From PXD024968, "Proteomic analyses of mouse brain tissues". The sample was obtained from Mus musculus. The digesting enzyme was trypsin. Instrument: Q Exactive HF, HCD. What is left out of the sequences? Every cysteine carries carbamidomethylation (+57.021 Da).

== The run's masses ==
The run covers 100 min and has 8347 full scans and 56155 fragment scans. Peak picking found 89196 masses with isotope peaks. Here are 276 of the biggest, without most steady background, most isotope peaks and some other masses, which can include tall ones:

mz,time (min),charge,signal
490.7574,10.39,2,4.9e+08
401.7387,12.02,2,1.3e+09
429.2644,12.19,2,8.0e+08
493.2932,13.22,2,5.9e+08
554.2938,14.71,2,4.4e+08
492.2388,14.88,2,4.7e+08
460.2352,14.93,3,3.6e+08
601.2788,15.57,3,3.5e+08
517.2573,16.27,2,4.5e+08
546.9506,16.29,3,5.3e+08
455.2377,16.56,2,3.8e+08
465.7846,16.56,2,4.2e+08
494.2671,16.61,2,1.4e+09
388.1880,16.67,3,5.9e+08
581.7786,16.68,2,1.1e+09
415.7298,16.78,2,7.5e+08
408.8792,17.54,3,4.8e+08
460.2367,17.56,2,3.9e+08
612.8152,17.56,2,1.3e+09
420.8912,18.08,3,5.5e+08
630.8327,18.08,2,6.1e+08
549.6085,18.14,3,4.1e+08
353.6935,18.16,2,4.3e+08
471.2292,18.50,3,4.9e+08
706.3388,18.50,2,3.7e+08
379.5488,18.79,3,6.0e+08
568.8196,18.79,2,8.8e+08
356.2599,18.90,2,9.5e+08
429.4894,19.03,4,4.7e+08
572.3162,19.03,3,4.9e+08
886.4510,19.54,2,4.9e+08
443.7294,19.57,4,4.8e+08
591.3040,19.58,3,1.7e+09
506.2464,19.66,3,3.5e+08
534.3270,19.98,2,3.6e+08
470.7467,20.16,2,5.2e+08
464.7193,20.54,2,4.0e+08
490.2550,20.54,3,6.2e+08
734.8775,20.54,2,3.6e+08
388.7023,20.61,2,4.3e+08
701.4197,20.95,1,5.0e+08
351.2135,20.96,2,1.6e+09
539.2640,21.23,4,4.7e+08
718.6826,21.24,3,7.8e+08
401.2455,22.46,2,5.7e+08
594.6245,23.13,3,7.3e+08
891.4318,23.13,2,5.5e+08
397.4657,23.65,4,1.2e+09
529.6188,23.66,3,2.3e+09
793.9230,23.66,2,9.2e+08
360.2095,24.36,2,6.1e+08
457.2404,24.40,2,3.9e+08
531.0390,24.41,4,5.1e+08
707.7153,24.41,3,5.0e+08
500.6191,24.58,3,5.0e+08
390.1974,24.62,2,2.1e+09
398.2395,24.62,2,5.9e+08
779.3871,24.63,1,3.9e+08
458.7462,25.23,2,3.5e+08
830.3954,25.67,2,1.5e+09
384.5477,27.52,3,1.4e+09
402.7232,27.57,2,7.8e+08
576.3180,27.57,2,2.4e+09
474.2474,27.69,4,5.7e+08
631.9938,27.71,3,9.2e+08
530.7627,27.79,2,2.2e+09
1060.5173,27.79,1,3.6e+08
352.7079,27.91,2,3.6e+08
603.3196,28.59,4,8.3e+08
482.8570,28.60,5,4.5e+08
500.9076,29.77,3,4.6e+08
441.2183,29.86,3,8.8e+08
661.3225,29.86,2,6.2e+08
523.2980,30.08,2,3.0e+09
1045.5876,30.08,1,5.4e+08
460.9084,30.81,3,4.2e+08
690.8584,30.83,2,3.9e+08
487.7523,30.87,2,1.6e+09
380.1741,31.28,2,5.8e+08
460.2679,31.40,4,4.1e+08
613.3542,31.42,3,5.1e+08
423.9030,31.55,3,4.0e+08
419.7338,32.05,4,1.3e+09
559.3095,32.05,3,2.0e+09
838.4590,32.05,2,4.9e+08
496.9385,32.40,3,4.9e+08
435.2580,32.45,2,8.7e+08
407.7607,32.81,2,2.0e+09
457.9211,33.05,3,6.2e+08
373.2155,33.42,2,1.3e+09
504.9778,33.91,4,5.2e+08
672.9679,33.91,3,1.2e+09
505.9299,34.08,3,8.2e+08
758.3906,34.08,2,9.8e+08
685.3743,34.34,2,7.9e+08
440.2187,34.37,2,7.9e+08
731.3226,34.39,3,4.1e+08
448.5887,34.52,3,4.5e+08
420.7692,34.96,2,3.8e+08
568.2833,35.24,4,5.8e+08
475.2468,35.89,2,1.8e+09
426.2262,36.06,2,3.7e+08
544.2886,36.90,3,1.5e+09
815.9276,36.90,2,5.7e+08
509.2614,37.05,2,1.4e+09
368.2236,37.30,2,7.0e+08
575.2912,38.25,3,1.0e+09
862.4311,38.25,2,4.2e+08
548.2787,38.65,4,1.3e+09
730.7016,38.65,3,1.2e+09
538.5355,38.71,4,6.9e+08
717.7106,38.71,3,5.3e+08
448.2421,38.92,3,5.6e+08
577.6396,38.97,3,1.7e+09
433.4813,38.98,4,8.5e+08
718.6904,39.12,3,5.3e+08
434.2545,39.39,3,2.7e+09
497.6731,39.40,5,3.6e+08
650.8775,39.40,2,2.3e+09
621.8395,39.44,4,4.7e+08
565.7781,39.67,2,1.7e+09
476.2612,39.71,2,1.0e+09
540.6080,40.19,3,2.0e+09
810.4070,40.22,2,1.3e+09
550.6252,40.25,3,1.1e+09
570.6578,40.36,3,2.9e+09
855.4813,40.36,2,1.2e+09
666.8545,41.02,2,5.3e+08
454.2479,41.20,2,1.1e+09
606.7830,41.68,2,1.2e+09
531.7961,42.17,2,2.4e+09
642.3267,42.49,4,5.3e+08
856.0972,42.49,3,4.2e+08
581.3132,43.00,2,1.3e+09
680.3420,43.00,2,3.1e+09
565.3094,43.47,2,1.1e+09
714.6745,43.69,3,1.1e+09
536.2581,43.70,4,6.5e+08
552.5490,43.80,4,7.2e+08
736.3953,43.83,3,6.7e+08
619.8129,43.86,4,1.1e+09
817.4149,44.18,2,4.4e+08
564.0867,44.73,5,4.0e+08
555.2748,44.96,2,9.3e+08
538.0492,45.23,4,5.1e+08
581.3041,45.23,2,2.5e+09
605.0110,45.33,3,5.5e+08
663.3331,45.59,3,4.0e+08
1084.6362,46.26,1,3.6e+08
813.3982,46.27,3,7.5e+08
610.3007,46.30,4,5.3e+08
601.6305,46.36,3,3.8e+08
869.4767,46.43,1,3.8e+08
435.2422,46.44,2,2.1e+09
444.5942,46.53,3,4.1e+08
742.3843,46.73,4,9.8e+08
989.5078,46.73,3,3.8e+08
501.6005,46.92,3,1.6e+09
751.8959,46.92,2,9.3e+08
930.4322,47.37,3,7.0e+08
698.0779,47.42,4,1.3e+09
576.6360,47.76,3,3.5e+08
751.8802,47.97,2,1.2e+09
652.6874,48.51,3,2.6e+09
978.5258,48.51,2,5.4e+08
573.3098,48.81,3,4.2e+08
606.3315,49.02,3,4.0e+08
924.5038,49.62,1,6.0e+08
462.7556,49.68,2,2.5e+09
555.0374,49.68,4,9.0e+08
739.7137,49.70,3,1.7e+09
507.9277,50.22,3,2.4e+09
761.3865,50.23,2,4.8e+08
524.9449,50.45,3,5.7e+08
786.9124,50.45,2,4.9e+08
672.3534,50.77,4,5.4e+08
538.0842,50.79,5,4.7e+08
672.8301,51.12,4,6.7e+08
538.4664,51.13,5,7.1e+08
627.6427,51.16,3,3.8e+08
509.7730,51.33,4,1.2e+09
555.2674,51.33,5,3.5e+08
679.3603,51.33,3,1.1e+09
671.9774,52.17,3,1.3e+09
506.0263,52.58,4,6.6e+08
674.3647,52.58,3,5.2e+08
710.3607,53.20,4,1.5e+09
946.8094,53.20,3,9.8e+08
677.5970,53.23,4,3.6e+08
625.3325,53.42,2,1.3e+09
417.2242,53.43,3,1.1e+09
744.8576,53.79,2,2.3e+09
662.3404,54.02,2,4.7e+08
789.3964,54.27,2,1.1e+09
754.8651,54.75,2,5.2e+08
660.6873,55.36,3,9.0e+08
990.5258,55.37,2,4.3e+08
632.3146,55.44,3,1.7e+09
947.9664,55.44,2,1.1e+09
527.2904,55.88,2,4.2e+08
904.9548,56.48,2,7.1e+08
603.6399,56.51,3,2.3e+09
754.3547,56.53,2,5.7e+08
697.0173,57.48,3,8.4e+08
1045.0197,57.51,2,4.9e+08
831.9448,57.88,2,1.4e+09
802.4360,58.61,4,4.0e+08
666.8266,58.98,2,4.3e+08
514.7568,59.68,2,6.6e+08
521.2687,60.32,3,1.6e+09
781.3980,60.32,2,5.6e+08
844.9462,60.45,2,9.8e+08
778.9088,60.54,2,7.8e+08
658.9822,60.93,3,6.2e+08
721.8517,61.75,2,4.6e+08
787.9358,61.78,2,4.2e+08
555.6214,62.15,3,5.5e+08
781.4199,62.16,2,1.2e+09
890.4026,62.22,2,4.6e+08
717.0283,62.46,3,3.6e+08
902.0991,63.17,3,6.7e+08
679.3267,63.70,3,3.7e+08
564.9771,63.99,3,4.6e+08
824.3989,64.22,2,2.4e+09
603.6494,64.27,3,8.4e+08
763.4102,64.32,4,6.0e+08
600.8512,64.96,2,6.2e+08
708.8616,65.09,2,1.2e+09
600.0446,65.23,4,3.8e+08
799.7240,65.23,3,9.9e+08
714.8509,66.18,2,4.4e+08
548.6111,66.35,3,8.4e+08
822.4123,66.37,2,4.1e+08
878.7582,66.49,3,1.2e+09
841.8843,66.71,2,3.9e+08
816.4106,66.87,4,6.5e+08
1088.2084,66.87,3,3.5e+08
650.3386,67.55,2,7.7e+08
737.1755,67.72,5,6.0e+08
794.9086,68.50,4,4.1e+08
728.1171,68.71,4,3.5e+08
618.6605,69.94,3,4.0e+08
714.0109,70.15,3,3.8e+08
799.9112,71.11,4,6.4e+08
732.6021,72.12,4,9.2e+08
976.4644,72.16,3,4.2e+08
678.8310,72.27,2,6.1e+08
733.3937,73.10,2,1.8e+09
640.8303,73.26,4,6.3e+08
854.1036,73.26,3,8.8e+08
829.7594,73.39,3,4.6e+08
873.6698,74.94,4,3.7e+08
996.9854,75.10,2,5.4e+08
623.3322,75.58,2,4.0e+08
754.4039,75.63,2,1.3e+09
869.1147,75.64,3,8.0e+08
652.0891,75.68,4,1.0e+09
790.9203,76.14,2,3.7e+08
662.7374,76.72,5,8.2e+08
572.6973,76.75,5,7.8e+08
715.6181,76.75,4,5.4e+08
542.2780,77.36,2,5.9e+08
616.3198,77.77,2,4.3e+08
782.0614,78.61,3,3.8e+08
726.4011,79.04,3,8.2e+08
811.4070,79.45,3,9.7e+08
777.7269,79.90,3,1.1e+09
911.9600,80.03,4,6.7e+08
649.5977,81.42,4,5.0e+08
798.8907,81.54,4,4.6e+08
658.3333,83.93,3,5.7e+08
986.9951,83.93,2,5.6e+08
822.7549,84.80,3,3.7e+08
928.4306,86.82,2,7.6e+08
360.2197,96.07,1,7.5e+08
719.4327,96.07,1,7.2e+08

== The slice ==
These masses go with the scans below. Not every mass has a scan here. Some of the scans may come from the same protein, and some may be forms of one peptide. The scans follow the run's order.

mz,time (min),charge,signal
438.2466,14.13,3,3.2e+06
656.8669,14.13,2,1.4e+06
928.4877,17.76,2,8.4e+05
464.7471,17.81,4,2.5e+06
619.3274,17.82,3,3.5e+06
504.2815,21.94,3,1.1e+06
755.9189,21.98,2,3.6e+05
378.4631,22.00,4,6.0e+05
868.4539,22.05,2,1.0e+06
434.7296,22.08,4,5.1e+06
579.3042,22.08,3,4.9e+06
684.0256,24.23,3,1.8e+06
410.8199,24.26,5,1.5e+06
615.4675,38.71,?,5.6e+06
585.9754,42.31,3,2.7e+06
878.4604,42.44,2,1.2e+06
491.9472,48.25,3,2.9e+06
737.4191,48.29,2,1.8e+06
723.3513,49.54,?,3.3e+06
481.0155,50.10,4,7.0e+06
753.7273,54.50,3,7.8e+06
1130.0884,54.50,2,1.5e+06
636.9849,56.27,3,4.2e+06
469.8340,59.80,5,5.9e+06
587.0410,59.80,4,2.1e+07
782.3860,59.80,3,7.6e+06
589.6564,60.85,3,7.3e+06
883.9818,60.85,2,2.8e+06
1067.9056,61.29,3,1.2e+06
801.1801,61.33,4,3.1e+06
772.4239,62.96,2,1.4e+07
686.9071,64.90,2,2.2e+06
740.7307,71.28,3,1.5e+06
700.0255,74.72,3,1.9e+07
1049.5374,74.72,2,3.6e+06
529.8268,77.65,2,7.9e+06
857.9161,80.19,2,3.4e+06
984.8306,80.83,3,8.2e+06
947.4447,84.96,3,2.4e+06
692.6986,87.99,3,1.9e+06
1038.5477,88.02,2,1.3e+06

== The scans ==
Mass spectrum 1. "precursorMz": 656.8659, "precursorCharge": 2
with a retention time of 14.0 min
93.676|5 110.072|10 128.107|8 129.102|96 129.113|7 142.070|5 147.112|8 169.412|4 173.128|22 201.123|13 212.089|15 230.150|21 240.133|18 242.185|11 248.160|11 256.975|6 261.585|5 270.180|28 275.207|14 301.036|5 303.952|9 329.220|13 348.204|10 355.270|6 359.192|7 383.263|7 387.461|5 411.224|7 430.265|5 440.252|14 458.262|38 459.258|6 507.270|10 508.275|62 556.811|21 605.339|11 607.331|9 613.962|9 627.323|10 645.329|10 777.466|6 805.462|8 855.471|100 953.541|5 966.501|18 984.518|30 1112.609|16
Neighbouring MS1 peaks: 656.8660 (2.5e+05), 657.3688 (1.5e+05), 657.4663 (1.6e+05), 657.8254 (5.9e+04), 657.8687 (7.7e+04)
First choice: VTKEPIHPYTK - 99%
Protein: Titin (Ttn, A2ASS6)
Peak labels: 110.072: Imm-H, 129.102: y_1-H2O, 147.112: y_1, 173.128: a_2, 201.123: b_2, 230.150: y_2-H2O, 248.160: y_2, 329.220: b_3, 348.204: internal PIH, 359.192: internal TKE, 411.224: y_3, 430.265: a_4, 440.252: b_4-H2O, 458.262: b_4, 508.275: y_4, 556.811: y_9^2, 607.331: y_10^2, 627.323: y_5-H2O, 645.329: y_5, 777.466: a_7, 805.462: b_7, 855.471: y_7, 966.501: y_8-H2O, 984.518: y_8, 1112.609: y_9

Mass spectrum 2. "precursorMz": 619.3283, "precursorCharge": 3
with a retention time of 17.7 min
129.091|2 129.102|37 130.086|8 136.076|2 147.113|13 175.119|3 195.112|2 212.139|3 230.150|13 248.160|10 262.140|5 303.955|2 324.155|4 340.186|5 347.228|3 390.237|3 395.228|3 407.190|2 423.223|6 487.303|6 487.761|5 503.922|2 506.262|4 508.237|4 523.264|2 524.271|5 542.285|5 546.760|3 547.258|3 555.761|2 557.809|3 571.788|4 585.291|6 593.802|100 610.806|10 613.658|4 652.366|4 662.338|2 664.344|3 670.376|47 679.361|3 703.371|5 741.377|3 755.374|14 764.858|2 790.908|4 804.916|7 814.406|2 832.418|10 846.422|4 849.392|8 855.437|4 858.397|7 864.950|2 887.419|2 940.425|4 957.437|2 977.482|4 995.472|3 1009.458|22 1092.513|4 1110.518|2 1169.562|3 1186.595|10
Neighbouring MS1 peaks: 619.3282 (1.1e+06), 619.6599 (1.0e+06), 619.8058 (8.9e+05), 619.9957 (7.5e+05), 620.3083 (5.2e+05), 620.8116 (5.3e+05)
First choice: TKYDRPGRPDPPEVTK - 99%
Protein: Titin (Ttn, A2ASS6)
Peak labels: 129.102: y_1-H2O, 130.086: y_1-NH3, 136.076: Imm-Y, 147.113: y_1, 195.112: internal PP, 212.139: b_2-H2O, 230.150: b_2, 248.160: y_2, 324.155: internal PPE, 347.228: y_3, 407.190: internal KYD, 423.223: internal PPEV, 487.761: b_8^2, 508.237: b_4, 523.264: internal PGRPD, 524.271: internal PPEVT, 585.291: b_10-NH3^2, 593.802: b_10^2, 652.366: y_6-H2O, 664.344: b_5, 670.376: y_6, 755.374: b_13^2, 804.916: b_14^2, 846.422: b_15-H2O^2, 855.437: b_15^2, 1169.562: b_10-NH3, 1186.595: b_10

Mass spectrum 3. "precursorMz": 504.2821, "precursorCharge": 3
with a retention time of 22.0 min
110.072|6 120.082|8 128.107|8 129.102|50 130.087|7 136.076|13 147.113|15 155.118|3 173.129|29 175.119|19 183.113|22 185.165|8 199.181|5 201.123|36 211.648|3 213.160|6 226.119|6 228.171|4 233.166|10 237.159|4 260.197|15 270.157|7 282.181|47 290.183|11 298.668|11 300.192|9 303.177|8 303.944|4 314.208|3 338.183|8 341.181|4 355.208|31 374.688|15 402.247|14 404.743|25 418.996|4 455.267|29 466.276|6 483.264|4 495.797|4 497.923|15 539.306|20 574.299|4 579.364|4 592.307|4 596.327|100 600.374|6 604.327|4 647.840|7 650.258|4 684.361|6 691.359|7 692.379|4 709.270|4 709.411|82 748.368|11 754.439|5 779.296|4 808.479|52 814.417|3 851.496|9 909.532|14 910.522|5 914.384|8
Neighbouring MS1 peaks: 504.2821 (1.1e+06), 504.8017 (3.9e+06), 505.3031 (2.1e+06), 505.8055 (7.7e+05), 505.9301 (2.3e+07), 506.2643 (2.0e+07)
First choice: VKVM[Oxidation]DAPGPPKDLK - 90%
Protein: Titin (Ttn, A2ASS6)
Peak labels: 129.102: y_1-H2O, 130.087: y_1-NH3, 147.113: y_1, 155.118: b_3-H2O^2, 228.171: b_2, 260.197: y_2, 600.374: y_5, 754.439: y_7, 814.417: b_8, 851.496: y_8
Likely co-fragmented peptide: VTVLGHVQR/2 at m/z 504.80, with 175.119: y_1, 201.123: b_2, 300.192: b_3, 303.177: y_2, 402.247: y_3, 539.306: y_4, 596.327: y_5, 709.411: y_6, 808.479: y_7, 909.532: y_8

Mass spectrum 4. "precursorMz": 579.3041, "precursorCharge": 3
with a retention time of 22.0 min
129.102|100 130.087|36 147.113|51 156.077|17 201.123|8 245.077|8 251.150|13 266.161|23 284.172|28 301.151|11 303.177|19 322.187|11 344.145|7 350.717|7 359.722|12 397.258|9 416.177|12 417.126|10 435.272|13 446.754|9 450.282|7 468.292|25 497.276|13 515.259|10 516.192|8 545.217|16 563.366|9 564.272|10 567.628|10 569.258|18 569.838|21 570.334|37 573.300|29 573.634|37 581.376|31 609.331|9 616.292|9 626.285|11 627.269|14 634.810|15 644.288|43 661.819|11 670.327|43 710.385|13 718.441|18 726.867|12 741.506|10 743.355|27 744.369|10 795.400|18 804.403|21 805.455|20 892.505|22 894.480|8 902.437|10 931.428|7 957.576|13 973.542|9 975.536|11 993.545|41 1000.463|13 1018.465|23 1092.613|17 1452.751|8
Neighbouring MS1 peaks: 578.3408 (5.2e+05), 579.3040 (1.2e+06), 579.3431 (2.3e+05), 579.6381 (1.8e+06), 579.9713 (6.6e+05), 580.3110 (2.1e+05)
First choice: KGDDEVVTSSHLAIHK - 99%
Protein: Titin (Ttn, A2ASS6)
Peak labels: 129.102: y_1-H2O, 130.087: y_1-NH3, 147.113: y_1, 201.123: internal VT, 245.077: internal DE, 251.150: internal HL, 266.161: y_2-H2O, 284.172: y_2, 301.151: b_3, 322.187: internal HLA, 344.145: internal DEV, 359.722: y_6^2, 397.258: y_3, 416.177: b_4, 417.126: internal GDDE, 435.272: internal HLAI, 446.754: y_8^2, 450.282: y_4-H2O, 468.292: y_4, 497.276: y_9^2, 545.217: b_5, 569.258: b_11-H2O^2, 573.300: p-H2O^3, 573.634: p-NH3^3, 581.376: y_5, 616.292: a_6, 626.285: b_6-H2O, 627.269: b_6-NH3, 634.810: b_12^2, 644.288: b_6, 661.819: b_13-NH3^2, 670.327: b_13^2, 718.441: y_6, 726.867: b_14^2, 743.355: b_7, 795.400: b_15^2, 804.403: y_15^2, 892.505: y_8, 931.428: b_9, 975.536: y_9-H2O, 993.545: y_9, 1000.463: b_10-H2O, 1018.465: b_10, 1092.613: y_10

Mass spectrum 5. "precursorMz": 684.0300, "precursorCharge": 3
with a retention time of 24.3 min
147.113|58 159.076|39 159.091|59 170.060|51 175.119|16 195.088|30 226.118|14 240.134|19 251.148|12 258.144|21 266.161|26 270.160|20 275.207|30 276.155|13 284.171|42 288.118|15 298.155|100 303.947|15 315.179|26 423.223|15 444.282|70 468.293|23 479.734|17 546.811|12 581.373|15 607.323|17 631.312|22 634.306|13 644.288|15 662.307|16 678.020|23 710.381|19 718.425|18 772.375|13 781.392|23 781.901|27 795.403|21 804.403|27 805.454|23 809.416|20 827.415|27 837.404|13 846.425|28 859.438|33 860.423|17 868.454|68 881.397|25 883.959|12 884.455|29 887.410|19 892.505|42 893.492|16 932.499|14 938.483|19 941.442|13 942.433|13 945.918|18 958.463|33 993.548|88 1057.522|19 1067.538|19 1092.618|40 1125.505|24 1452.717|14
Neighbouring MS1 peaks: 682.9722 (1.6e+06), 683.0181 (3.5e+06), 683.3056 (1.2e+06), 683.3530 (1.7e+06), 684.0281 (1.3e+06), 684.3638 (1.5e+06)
Against scan 4, this peptide measures about 314.18 Da heavier. The peaks in common include scan 4's y_1, y_2, y_4, y_5, y_8, y_9, y_10 and y_15^2. Shifted by that mass, divided by the ion's charge: scan 4's b_6 to 958.463 (b_8 here), b_7 to 1057.522 (b_9 here), b_13^2 to 827.415 (b_15^2 here), b_14^2 to 883.959 (b_16^2 here).
First choice: WKKGDDEVVTSSHLAIHK - 99%
Protein: Titin (Ttn, A2ASS6)
Peak labels: 147.113: y_1, 159.091: Imm-W, 251.148: internal HL, 266.161: y_2-H2O, 284.171: y_2, 298.155: b_2-NH3, 315.179: b_2, 468.293: y_4, 479.734: b_8^2, 546.811: y_10^2, 581.373: y_5, 678.020: p-H2O^3, 795.403: y_15-H2O^2, 804.403: y_15^2, 827.415: b_15^2, 859.438: y_16-H2O^2, 868.454: y_16^2, 883.959: b_16^2, 892.505: y_8, 932.499: y_17^2, 941.442: b_8-NH3, 958.463: b_8, 993.548: y_9, 1057.522: b_9, 1092.618: y_10

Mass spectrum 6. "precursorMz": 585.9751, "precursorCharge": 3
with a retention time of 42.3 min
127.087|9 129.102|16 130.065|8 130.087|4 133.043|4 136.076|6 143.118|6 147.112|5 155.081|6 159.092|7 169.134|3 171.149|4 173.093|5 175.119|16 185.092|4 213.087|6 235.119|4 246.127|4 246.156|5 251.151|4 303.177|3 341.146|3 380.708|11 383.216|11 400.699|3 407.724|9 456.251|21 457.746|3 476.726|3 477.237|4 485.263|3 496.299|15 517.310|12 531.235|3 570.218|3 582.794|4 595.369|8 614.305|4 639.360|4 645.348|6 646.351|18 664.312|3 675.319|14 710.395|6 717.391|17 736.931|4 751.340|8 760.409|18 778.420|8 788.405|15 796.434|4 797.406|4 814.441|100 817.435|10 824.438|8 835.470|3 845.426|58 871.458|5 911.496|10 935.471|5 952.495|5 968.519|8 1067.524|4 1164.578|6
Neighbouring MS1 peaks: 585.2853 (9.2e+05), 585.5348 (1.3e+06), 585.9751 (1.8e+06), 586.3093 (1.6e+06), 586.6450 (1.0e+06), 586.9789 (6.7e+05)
First choice: AENRFGIGPPAETIQR - 99%
Protein: Titin (Ttn, A2ASS6)
Peak labels: 127.087: internal GP-CO, 155.081: internal GP, 173.093: a_2, 175.119: y_1, 303.177: y_2, 407.724: y_7^2, 456.251: y_8^2, 517.310: y_4, 646.351: y_5, 675.319: b_6, 717.391: y_6, 760.409: a_7, 778.420: y_14^2, 788.405: b_7, 796.434: y_7-H2O, 814.441: y_7, 817.435: a_8, 845.426: b_8, 911.496: y_8, 968.519: y_9

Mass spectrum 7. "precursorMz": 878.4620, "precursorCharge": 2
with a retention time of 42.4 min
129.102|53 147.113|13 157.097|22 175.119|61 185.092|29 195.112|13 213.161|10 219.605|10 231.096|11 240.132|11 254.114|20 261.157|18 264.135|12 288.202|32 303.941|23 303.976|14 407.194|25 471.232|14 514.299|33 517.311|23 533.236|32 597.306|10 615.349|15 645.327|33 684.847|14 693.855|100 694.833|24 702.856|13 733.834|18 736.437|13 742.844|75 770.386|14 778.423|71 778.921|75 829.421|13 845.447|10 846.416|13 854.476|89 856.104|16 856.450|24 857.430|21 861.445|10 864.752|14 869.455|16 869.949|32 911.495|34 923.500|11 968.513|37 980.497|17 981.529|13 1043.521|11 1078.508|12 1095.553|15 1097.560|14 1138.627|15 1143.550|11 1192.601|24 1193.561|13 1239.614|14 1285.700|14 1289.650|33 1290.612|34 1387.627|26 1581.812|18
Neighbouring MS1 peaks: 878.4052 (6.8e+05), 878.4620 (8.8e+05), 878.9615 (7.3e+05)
Same neutral mass as scan 6, at another charge and at about the same time. Recurring here: that scan's y_1, y_4, y_8, y_9 and y_14^2.
First choice: AENRFGIGPPAETIQR - 90%
Protein: Titin (Ttn, A2ASS6)
Peak labels: 175.119: y_1, 471.232: b_4, 517.311: y_4, 770.386: b_7-H2O, 778.423: y_14^2, 778.921: y_14^2 isotope, 869.455: p-H2O^2, 869.949: p-NH3^2, 911.495: y_8, 968.513: y_9, 1138.627: y_11, 1239.614: b_12, 1285.700: y_12, 1581.812: b_15

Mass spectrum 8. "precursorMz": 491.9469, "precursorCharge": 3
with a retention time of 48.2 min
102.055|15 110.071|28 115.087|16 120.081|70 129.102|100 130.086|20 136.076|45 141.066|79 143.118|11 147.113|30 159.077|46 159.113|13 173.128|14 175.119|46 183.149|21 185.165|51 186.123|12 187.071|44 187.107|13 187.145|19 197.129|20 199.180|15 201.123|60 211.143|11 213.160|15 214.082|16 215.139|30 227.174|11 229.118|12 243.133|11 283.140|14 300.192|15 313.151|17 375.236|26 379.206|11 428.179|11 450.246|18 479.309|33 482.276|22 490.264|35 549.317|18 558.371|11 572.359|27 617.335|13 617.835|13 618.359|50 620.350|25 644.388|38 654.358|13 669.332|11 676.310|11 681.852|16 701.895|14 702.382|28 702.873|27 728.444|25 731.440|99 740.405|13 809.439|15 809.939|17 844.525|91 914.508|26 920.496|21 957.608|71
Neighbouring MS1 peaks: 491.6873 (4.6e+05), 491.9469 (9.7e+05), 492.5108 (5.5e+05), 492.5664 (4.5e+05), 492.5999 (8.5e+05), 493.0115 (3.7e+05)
First choice: ADGSSVLIIKDVTR - 99%
Protein: Titin (Ttn, A2ASS6)
Peak labels: 159.077: a_2, 175.119: y_1, 187.071: b_2, 300.192: internal SVL, 375.236: y_3, 479.309: y_8^2, 490.264: y_4, 572.359: y_10^2, 618.359: y_5, 644.388: y_12^2, 701.895: y_13^2, 731.440: y_6, 844.525: y_7, 957.608: y_8

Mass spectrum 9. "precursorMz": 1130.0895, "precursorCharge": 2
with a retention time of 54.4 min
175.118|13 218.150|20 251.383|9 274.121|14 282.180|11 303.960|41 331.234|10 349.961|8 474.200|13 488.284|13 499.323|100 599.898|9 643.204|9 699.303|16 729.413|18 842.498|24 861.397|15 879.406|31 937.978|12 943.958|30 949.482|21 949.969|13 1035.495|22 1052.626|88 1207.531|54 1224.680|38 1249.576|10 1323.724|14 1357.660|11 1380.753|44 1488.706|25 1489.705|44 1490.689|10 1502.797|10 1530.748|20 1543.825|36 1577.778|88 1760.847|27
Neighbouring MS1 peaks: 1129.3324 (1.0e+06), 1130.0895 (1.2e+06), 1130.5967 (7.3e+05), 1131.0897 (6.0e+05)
First choice: ICAENKYGVGDPILTEPAIAK - 99%
Protein: Titin (Ttn, A2ASS6)
Peak labels: 218.150: y_2, 274.121: b_2, 282.180: internal PAI, 331.234: y_3, 474.200: b_4, 499.323: y_5, 699.303: b_6-NH3, 729.413: y_7, 842.498: y_8, 861.397: b_7-H2O, 879.406: b_7, 949.482: y_18-NH3^2, 1035.495: b_9, 1052.626: y_10, 1207.531: b_11, 1224.680: y_12, 1380.753: y_14, 1530.748: b_14, 1543.825: y_15, 1760.847: b_16

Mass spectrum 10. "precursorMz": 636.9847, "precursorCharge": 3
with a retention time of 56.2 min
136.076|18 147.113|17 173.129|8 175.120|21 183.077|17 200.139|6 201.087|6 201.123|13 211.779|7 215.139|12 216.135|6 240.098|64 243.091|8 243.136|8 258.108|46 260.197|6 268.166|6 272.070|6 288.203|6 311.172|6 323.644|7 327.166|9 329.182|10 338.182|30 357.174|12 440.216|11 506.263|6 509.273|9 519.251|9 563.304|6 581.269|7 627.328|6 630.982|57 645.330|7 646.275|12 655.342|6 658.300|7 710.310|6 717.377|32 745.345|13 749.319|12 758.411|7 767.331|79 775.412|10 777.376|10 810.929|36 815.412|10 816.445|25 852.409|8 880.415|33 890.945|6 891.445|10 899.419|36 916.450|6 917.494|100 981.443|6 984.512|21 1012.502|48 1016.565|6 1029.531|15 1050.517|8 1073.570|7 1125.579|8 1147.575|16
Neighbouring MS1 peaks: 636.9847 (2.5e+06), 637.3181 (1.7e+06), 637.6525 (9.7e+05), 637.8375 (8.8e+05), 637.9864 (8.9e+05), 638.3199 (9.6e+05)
First choice: QCAFRVPGLIEGNEYR - 99%
Protein: Titin (Ttn, A2ASS6)
Peak labels: 136.076: Imm-Y, 175.120: y_1, 215.139: internal IE-CO, 243.136: internal IE, 268.166: internal PGL, 272.070: b_2-NH3, 323.644: b_5-NH3^2, 338.182: y_2, 506.263: b_9-H2O^2, 563.304: b_10-NH3^2, 581.269: y_4, 627.328: b_11-H2O^2, 630.982: p-H2O^3, 646.275: b_5-NH3, 745.345: b_6-NH3, 749.319: y_6-H2O, 767.331: y_6, 775.412: y_13^2, 777.376: b_14-H2O^2, 810.929: y_14^2, 880.415: y_7, 890.945: y_15^2, 891.445: y_15^2 isotope, 899.419: b_8-NH3, 916.450: b_8, 1012.502: b_9-NH3, 1029.531: b_9, 1050.517: y_9, 1125.579: b_10-NH3, 1147.575: y_10

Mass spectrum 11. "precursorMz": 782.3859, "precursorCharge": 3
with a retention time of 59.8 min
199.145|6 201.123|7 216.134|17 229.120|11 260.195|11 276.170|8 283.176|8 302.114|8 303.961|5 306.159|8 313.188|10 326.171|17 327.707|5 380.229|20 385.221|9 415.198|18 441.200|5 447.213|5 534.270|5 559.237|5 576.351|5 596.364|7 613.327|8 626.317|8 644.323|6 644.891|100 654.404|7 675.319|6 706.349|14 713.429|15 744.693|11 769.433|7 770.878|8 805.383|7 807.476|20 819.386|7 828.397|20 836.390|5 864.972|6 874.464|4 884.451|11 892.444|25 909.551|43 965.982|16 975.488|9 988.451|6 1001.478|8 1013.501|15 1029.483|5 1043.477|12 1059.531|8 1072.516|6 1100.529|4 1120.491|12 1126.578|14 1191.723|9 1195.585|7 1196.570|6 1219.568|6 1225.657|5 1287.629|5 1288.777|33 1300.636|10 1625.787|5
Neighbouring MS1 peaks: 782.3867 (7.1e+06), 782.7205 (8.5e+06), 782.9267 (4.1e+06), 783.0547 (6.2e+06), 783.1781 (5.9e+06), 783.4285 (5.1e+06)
First choice: IDWFKDEADVLEDDRTHIK - 99%
Protein: Titin (Ttn, A2ASS6)
Peak labels: 201.123: a_2, 229.120: b_2, 260.195: y_2, 327.707: y_5^2, 380.229: y_3-NH3, 385.221: y_6^2, 415.198: b_3, 613.327: y_10^2, 644.323: y_16^3, 654.404: y_5, 706.349: y_12^2, 744.693: y_18^3, 769.433: y_6, 770.878: y_13^2, 805.383: b_6, 819.386: y_14-H2O^2, 828.397: y_14^2, 884.451: y_7, 892.444: y_15^2, 965.982: y_16^2, 988.451: b_8-NH3, 1013.501: y_8, 1043.477: b_17^2, 1120.491: b_9, 1126.578: y_9, 1219.568: b_10, 1225.657: y_10

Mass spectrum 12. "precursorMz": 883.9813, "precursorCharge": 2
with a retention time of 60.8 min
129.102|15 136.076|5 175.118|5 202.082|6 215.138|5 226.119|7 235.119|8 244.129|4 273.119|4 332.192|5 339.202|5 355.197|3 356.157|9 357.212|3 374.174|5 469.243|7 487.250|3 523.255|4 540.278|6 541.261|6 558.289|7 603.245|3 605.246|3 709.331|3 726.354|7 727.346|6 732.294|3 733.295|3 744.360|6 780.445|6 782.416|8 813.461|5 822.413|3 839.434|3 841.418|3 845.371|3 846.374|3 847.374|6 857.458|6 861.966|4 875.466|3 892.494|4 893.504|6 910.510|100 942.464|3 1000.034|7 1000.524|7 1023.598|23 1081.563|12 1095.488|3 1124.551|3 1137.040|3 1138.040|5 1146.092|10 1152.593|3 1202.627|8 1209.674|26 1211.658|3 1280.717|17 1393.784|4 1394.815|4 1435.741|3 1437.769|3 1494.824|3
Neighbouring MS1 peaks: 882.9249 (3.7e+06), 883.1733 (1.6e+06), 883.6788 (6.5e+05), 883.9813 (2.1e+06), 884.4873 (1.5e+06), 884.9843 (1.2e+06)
First choice: NSATLAWLPPLRDGGAK - 99%
Protein: Titin (Ttn, A2ASS6)
Peak labels: 129.102: y_1-H2O, 202.082: b_2, 215.138: internal TL, 273.119: b_3, 332.192: y_4, 356.157: b_4-H2O, 357.212: internal ATLA, 374.174: b_4, 469.243: b_5-H2O, 487.250: b_5, 540.278: b_6-H2O, 541.261: b_6-NH3, 558.289: b_6, 726.354: b_7-H2O, 727.346: b_7-NH3, 744.360: b_7, 813.461: y_8, 839.434: b_8-H2O, 857.458: b_8, 875.466: p-NH3^2, 892.494: y_9-H2O, 910.510: y_9, 1023.598: y_10, 1209.674: y_11, 1280.717: y_12, 1393.784: y_13, 1435.741: b_13, 1494.824: y_14

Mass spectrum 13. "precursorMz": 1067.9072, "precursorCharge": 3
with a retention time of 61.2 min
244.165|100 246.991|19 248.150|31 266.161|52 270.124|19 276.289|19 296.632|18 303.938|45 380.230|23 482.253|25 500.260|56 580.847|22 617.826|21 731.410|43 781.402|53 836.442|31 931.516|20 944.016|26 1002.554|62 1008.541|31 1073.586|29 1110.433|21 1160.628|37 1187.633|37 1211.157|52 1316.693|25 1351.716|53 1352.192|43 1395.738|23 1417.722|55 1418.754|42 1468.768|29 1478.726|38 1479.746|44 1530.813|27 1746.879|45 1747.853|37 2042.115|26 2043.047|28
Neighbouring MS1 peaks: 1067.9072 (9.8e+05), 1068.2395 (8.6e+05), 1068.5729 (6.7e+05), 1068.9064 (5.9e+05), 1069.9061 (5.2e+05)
First choice: HKFSPPSPPGKPVVTDITENAATVSWTLPK - 90%
Protein: Titin (Ttn, A2ASS6)
Peak labels: 244.165: y_2, 248.150: b_2-H2O, 266.161: b_2, 380.230: internal PPGK, 482.253: b_4-H2O, 500.260: b_4, 731.410: y_6, 781.402: b_7, 836.442: b_16^2, 931.516: y_8, 1002.554: y_9, 1073.586: y_10, 1160.628: b_11, 1187.633: y_11, 1211.157: y_23^2, 1316.693: y_12, 1351.716: y_26^2, 1417.722: y_13, 1468.768: y_28^2, 1479.746: b_28^2, 1530.813: y_14, 1746.879: y_16, 2042.115: y_19

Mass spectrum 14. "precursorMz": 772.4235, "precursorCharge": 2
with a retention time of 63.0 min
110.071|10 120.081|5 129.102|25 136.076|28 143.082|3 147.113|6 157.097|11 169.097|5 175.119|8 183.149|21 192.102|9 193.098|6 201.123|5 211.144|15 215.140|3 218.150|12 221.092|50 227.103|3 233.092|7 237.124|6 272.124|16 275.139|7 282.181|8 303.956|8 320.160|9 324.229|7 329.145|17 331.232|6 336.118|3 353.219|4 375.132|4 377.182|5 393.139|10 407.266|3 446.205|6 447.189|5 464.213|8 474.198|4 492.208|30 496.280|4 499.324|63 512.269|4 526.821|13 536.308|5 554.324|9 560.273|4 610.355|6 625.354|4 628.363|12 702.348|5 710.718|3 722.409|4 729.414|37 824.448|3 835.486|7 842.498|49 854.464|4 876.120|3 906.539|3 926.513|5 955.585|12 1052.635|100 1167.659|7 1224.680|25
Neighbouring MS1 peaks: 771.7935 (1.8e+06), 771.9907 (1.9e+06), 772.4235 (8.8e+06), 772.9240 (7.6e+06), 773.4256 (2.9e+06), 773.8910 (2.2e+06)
Against scan 9, this peptide measures about 715.33 Da lighter. The peaks in common include scan 9's y_2, y_3, y_5, y_7, y_8, y_10 and y_12. Moved by the same mass: that scan's b_9 to 320.160 (b_3 here), b_11 to 492.208 (b_5 here).
First choice: YGVGDPILTEPAIAK - 99%
Protein: Titin (Ttn, A2ASS6)
Peak labels: 129.102: y_1-H2O, 136.076: Imm-Y, 147.113: y_1, 157.097: internal GV, 169.097: internal PA, 183.149: internal PI-CO, 193.098: a_2, 201.123: y_2-NH3, 211.144: internal PI, 215.140: internal LT, 218.150: y_2, 221.092: b_2, 227.103: internal EP, 272.124: internal VGD, 282.181: internal PAI, 320.160: b_3, 324.229: internal PIL, 329.145: internal GVGD, 331.232: y_3, 353.219: internal PAIA, 377.182: b_4, 464.213: a_5, 474.198: b_5-H2O, 492.208: b_5, 499.324: y_5, 526.821: y_10^2, 610.355: y_6-H2O, 628.363: y_6, 702.348: b_7, 729.414: y_7, 842.498: y_8, 955.585: y_9, 1052.635: y_10, 1167.659: y_11, 1224.680: y_12

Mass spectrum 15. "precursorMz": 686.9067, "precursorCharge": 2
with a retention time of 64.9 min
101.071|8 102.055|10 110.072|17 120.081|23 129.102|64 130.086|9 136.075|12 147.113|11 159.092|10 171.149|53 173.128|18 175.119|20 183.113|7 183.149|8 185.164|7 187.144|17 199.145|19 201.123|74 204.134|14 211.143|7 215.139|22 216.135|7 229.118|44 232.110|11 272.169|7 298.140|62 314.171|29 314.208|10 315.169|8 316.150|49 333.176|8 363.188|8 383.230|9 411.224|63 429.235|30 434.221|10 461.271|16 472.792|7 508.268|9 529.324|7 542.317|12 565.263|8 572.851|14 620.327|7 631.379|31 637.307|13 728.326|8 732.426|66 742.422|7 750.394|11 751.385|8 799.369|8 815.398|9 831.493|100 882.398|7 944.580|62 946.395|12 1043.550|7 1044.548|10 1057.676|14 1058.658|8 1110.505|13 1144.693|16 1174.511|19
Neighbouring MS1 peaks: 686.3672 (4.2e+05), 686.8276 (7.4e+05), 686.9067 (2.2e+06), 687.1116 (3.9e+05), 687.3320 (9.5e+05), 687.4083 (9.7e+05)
First choice: DLSLIVTGLKEGK - 99%
Protein: Titin (Ttn, A2ASS6)
Peak labels: 102.055: Imm-E, 129.102: y_1-H2O, 130.086: y_1-NH3, 147.113: y_1, 201.123: a_2, 204.134: y_2, 229.118: b_2, 298.140: b_3-H2O, 314.208: internal LSL, 315.169: y_3-H2O, 316.150: b_3, 333.176: y_3, 411.224: b_4-H2O, 429.235: b_4, 461.271: y_4, 472.792: y_9^2, 542.317: b_5, 572.851: y_11^2, 631.379: y_6, 732.426: y_7, 831.493: y_8, 944.580: y_9, 1144.693: y_11

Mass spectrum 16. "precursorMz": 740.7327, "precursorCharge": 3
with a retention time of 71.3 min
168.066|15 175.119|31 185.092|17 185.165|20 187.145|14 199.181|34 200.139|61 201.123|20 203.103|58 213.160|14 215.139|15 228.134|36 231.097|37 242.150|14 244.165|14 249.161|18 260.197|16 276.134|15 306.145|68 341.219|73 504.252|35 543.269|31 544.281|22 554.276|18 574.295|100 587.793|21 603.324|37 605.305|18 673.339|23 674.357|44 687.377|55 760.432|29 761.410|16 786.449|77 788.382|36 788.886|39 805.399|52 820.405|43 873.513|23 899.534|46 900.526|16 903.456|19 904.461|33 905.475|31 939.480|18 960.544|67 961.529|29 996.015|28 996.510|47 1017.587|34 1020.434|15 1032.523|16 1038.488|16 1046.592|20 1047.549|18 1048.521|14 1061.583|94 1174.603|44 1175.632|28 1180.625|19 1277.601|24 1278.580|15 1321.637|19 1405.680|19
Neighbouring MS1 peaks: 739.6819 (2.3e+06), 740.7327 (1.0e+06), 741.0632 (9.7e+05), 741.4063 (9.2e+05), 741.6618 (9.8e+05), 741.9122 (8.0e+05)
First choice: KGQVDLVDTM[Oxidation]AFLVIPNSTR - 90%
Protein: Titin (Ttn, A2ASS6)
Peak labels: 175.119: y_1, 543.269: b_10-H2O^2, 574.295: y_5, 587.793: b_11^2, 674.357: y_12-H2O^2, 687.377: y_6, 786.449: y_7, 899.534: y_8, 904.461: y_16^2, 939.480: b_9-NH3, 1046.592: y_9, 1321.637: b_12

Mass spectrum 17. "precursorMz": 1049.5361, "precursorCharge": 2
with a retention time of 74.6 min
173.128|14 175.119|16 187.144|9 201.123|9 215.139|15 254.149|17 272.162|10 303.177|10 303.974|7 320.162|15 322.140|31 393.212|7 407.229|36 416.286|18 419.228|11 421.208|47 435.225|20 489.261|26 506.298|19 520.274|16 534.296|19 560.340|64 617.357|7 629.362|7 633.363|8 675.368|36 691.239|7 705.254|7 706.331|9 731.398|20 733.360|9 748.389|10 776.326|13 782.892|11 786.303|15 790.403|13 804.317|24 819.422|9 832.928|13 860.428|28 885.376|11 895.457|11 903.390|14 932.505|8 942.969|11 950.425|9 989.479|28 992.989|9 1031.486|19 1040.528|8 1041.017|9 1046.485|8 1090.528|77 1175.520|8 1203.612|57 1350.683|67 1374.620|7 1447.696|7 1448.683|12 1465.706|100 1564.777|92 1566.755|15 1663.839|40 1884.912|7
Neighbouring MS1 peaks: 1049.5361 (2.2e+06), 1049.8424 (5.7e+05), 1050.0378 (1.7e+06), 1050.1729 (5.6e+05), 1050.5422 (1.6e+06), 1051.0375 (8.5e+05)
First choice: ITGYVVDFLTEENKWQR - 99%
Protein: Titin (Ttn, A2ASS6)
Peak labels: 175.119: y_1, 187.144: a_2, 215.139: b_2, 254.149: b_3-H2O, 272.162: b_3, 303.177: y_2, 320.162: internal GYV, 322.140: internal TGY, 407.229: a_4, 419.228: internal GYVV, 421.208: internal TGYV, 435.225: b_4, 489.261: y_3, 506.298: a_5, 534.296: b_5, 617.357: y_4, 633.363: b_6, 731.398: y_5, 733.360: y_11^2, 748.389: b_7, 782.892: y_12^2, 860.428: y_6, 895.457: b_8, 989.479: y_7, 992.989: y_16^2, 1040.528: p-H2O^2, 1041.017: p-NH3^2, 1090.528: y_8, 1203.612: y_9, 1350.683: y_10, 1447.696: y_11-H2O, 1448.683: y_11-NH3, 1465.706: y_11, 1564.777: y_12, 1663.839: y_13

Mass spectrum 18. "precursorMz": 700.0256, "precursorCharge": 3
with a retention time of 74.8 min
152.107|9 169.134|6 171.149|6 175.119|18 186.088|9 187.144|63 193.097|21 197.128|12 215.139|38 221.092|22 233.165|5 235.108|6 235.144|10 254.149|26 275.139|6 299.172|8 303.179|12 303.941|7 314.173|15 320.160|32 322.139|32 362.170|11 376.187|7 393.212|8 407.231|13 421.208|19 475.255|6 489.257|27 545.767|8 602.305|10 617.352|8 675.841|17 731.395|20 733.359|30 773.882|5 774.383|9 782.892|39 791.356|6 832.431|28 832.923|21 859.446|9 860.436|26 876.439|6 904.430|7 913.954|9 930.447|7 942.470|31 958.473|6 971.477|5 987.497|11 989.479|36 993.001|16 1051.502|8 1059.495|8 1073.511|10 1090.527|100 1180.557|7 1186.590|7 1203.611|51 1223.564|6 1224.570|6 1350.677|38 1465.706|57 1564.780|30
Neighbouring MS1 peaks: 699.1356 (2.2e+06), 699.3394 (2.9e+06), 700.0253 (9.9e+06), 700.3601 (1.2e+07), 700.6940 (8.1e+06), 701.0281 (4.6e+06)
The same neutral mass as scan 17, in a different charge state and at about the same time. Shared peaks include that scan's y_7, y_8, y_9, y_10, y_11, y_11^2, y_12 and y_12^2.
First choice: ITGYVVDFLTEENKWQR - 99%
Protein: Titin (Ttn, A2ASS6)
Peak labels: 175.119: y_1, 187.144: a_2, 193.097: internal GY-CO, 197.128: b_2-H2O, 215.139: b_2, 221.092: internal GY, 254.149: b_3-H2O, 303.179: y_2, 314.173: internal VVD, 320.160: internal GYV, 322.139: internal TGY, 362.170: internal VDF, 376.187: internal DFL, 421.208: internal TGYV, 475.255: internal VDFL, 489.257: y_3, 545.767: y_8^2, 602.305: y_9^2, 617.352: y_4, 675.841: y_10^2, 731.395: y_5, 733.359: y_11^2, 773.882: y_12-H2O^2, 774.383: y_12-NH3^2, 782.892: y_12^2, 832.431: y_13^2, 860.436: y_6, 913.954: y_14^2, 942.470: y_15^2, 971.477: y_7-H2O, 989.479: y_7, 1073.511: y_8-NH3, 1090.527: y_8, 1186.590: y_9-NH3, 1203.611: y_9, 1350.677: y_10, 1465.706: y_11, 1564.780: y_12

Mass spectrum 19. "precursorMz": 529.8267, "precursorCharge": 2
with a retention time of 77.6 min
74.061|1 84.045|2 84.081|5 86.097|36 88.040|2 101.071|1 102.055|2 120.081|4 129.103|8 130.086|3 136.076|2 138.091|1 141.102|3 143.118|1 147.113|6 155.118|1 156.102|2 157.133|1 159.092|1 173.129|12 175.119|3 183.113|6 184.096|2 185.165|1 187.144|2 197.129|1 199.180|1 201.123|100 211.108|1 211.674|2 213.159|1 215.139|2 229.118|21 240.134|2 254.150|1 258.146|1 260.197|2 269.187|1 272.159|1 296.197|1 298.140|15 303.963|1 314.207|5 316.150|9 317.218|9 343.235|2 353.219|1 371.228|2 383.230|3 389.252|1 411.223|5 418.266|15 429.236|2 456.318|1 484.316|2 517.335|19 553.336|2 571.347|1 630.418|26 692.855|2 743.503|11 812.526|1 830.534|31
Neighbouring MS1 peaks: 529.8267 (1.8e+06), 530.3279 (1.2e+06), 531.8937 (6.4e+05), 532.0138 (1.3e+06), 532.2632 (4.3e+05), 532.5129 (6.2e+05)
Compared with scan 15, the neutral mass is about 314.16 Da lighter. Shared peaks include scan 15's b_2, b_3, b_4 and y_1. Shifted by that mass: that scan's y_6 to 317.218 (y_3 here), y_7 to 418.266 (y_4 here), y_8 to 517.335 (y_5 here), y_9 to 630.418 (y_6 here), y_11 to 830.534 (y_8 here).
First choice: DLSLIVTGLK - 99%
Protein: Titin (Ttn, A2ASS6)
Peak labels: 74.061: Imm-T, 84.081: Imm-K-NH3, 86.097: Imm-L/I, 88.040: a_1, 129.103: y_1-H2O, 130.086: y_1-NH3, 147.113: y_1, 185.165: internal IV-CO, 201.123: a_2, 211.108: b_2-H2O, 213.159: internal IV, 229.118: b_2, 240.134: internal VTG-H2O, 254.150: internal TGL-H2O, 258.146: internal VTG, 260.197: y_2, 272.159: internal TGL, 296.197: internal LSL-H2O, 298.140: b_3-H2O, 314.207: internal LSL, 316.150: b_3, 317.218: y_3, 371.228: internal IVTG, 411.223: b_4-H2O, 418.266: y_4, 429.236: b_4, 517.335: y_5, 630.418: y_6, 743.503: y_7, 812.526: y_8-H2O, 830.534: y_8

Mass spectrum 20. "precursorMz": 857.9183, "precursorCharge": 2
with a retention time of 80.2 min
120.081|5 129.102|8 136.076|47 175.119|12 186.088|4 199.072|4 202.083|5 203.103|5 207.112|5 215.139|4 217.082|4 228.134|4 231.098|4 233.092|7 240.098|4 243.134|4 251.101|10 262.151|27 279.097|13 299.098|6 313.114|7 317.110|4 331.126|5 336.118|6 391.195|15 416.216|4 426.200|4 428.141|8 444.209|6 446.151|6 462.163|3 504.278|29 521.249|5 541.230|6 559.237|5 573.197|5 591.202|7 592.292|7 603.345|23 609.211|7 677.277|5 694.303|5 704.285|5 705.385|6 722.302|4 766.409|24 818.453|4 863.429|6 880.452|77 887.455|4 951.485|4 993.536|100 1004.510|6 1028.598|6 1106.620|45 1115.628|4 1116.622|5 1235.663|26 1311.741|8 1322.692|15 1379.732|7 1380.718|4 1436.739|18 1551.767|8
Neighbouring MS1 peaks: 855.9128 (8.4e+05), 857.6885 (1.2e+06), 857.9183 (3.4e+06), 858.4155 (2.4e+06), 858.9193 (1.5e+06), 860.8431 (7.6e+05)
First choice: YDGGSEIINYVLESR - 99%
Protein: Titin (Ttn, A2ASS6)
Peak labels: 136.076: Imm-Y, 175.119: y_1, 199.072: internal SE-H2O, 202.083: internal GGS, 215.139: internal EI-CO, 217.082: internal SE, 228.134: internal IN, 243.134: internal EI, 251.101: a_2, 262.151: y_2, 279.097: b_2, 317.110: internal DGGS, 331.126: internal GGSE, 336.118: b_3, 391.195: y_3, 462.163: b_5-H2O, 504.278: y_4, 591.202: b_6-H2O, 603.345: y_5, 609.211: b_6, 694.303: a_7, 704.285: b_7-H2O, 722.302: b_7, 766.409: y_6, 863.429: y_7-NH3, 880.452: y_7, 993.536: y_8, 1106.620: y_9, 1235.663: y_10, 1322.692: y_11, 1436.739: y_13, 1551.767: y_14

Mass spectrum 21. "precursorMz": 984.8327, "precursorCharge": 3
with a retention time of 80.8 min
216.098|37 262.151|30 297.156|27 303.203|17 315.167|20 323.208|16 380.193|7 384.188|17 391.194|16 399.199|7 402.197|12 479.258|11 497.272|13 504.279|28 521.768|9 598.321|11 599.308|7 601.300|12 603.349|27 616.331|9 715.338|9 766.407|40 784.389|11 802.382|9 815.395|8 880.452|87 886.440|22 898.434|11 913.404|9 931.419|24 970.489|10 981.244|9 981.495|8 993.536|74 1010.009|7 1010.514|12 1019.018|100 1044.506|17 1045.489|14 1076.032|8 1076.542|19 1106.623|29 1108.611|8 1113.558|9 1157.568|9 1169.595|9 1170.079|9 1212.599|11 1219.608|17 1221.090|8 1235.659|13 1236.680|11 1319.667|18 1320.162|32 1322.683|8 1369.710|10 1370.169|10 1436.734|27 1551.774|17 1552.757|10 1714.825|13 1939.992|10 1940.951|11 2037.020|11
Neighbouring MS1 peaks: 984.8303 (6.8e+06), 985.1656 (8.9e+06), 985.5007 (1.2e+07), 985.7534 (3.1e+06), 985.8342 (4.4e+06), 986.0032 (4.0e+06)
Against scan 20, this peptide measures about 1237.65 Da heavier. Recurring here: that scan's y_6, y_7, y_8, y_9, y_10, y_11, y_13 and y_14.
First choice: NTVSLTWNPPKYDGGSEIINYVLESR - 99%
Protein: Titin (Ttn, A2ASS6)
Peak labels: 216.098: b_2, 262.151: y_2, 297.156: b_3-H2O, 315.167: b_3, 323.208: internal PPK, 384.188: b_4-H2O, 391.194: y_3, 402.197: b_4, 497.272: y_8^2, 504.279: y_4, 598.321: b_6-H2O, 599.308: b_6-NH3, 601.300: internal PPKYD, 603.349: y_5, 616.331: b_6, 766.407: y_6, 784.389: b_7-H2O, 880.452: y_7, 898.434: b_8-H2O, 970.489: y_17^2, 993.536: y_8, 1010.009: y_18-H2O^2, 1010.514: y_18-NH3^2, 1019.018: y_18^2, 1076.032: y_19^2, 1076.542: y_19^2 isotope, 1106.623: y_9, 1219.608: y_21^2, 1235.659: y_10, 1319.667: y_23^2, 1320.162: y_23^2 isotope, 1322.683: y_11, 1436.734: y_13, 1551.774: y_14, 1714.825: y_15, 1939.992: y_17, 2037.020: y_18

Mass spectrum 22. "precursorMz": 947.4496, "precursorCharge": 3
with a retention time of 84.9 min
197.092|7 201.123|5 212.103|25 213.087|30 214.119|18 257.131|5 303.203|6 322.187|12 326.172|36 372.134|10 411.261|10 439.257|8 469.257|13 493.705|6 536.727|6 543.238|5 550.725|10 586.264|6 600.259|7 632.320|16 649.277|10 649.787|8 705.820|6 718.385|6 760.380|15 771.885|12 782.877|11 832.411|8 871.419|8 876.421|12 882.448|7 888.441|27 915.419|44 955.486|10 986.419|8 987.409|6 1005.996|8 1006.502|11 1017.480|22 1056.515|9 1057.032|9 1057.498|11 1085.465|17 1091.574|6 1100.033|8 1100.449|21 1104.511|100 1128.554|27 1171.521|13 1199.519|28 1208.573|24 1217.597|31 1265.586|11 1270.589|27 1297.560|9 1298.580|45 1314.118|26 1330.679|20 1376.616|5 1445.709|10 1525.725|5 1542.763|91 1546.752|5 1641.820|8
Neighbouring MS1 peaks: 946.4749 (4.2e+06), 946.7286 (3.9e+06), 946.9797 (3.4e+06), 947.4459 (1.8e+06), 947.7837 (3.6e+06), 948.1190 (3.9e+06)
First choice: no reliable match

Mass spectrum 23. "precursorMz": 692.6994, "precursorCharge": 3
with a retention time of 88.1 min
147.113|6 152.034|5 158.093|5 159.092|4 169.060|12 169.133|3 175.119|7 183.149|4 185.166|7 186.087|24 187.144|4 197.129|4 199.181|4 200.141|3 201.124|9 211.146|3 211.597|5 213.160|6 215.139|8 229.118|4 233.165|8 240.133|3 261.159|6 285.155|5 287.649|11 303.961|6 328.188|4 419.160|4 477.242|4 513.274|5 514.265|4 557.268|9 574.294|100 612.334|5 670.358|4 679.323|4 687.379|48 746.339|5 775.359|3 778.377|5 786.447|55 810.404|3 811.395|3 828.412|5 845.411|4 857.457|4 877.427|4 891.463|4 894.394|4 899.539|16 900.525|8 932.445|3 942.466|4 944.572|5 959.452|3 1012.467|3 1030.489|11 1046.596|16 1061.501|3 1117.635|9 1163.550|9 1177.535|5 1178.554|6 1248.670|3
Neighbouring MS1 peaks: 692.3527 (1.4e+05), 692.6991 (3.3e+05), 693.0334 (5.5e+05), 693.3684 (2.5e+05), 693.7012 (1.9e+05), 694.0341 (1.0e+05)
Relative to scan 16, this peptide measures about 144.10 Da lighter. Shared peaks include that scan's y_1, y_5, y_6, y_7, y_8 and y_9.
First choice: GQVDLVDTMAFLVIPNSTR - 99%
Protein: Titin (Ttn, A2ASS6)
Peak labels: 158.093: a_2, 169.060: b_2-NH3, 175.119: y_1, 183.149: internal IP-CO, 185.166: internal LV-CO, 186.087: b_2, 201.124: internal DL-CO, 211.146: internal IP, 213.160: internal LV, 229.118: internal DL, 233.165: internal FL-CO, 261.159: internal FL, 285.155: b_3, 287.649: y_5^2, 328.188: internal VDL, 419.160: internal DTMA, 477.242: y_4, 513.274: b_5, 557.268: y_5-NH3, 574.294: y_5, 612.334: b_6, 670.358: y_6-NH3, 687.379: y_6, 786.447: y_7, 810.404: b_8-H2O, 828.412: b_8, 899.539: y_8, 959.452: b_9, 1012.467: b_10-H2O, 1030.489: b_10, 1046.596: y_9, 1117.635: y_10, 1248.670: y_11

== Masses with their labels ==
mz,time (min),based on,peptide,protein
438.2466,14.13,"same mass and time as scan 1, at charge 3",VTKEPIHPYTK,Ttn
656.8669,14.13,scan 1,VTKEPIHPYTK,Ttn
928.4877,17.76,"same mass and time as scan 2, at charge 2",TKYDRPGRPDPPEVTK,Ttn
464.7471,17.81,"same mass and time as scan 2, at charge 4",TKYDRPGRPDPPEVTK,Ttn
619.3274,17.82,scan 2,TKYDRPGRPDPPEVTK,Ttn
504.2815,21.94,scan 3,VKVM[Oxidation]DAPGPPKDLK,Ttn
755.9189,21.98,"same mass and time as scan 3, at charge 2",VKVM[Oxidation]DAPGPPKDLK,Ttn
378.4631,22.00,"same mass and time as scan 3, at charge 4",VKVM[Oxidation]DAPGPPKDLK,Ttn
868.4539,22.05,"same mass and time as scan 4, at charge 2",KGDDEVVTSSHLAIHK,Ttn
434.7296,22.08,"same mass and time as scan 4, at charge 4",KGDDEVVTSSHLAIHK,Ttn
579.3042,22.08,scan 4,KGDDEVVTSSHLAIHK,Ttn
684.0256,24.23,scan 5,WKKGDDEVVTSSHLAIHK,Ttn
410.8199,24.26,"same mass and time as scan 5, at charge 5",WKKGDDEVVTSSHLAIHK,Ttn
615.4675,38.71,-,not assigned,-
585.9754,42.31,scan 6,AENRFGIGPPAETIQR,Ttn
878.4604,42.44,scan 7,AENRFGIGPPAETIQR,Ttn
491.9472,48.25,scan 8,ADGSSVLIIKDVTR,Ttn
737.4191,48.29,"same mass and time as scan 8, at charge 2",ADGSSVLIIKDVTR,Ttn
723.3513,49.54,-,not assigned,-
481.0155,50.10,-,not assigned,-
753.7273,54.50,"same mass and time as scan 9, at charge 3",ICAENKYGVGDPILTEPAIAK,Ttn
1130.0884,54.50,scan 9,ICAENKYGVGDPILTEPAIAK,Ttn
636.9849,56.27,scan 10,QCAFRVPGLIEGNEYR,Ttn
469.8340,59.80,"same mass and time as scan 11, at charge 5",IDWFKDEADVLEDDRTHIK,Ttn
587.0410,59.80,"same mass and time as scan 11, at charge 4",IDWFKDEADVLEDDRTHIK,Ttn
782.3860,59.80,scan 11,IDWFKDEADVLEDDRTHIK,Ttn
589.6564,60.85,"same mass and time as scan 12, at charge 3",NSATLAWLPPLRDGGAK,Ttn
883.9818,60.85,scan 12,NSATLAWLPPLRDGGAK,Ttn
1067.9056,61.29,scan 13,HKFSPPSPPGKPVVTDITENAATVSWTLPK,Ttn
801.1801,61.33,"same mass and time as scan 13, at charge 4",HKFSPPSPPGKPVVTDITENAATVSWTLPK,Ttn
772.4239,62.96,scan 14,YGVGDPILTEPAIAK,Ttn
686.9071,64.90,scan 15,DLSLIVTGLKEGK,Ttn
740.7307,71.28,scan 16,KGQVDLVDTM[Oxidation]AFLVIPNSTR,Ttn
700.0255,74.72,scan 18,ITGYVVDFLTEENKWQR,Ttn
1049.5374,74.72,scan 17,ITGYVVDFLTEENKWQR,Ttn
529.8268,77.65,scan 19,DLSLIVTGLK,Ttn
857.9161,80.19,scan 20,YDGGSEIINYVLESR,Ttn
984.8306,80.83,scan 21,NTVSLTWNPPKYDGGSEIINYVLESR,Ttn
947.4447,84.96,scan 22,not assigned,-
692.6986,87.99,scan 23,GQVDLVDTMAFLVIPNSTR,Ttn
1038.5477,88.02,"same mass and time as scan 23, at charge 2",GQVDLVDTMAFLVIPNSTR,Ttn

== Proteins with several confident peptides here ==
- Scans 1, 2, 3, 4, 5, 6, 7, 8, 9, 10, 11, 12, 13, 14, 15, 16, 17, 18, 19, 20, 21 and 23: 20 peptides of Titin (Ttn, A2ASS6). These scans cover residues 17695-17708, 17776-17791, 18520-18545, 18639-18657, 18849-18859, 19488-19517, 19650-19665, 20180-20195, 20440-20459, 20602-20618, 20644-20656, 20721-20752, 21251-21271 and 21704-21720 of its 35213 residues.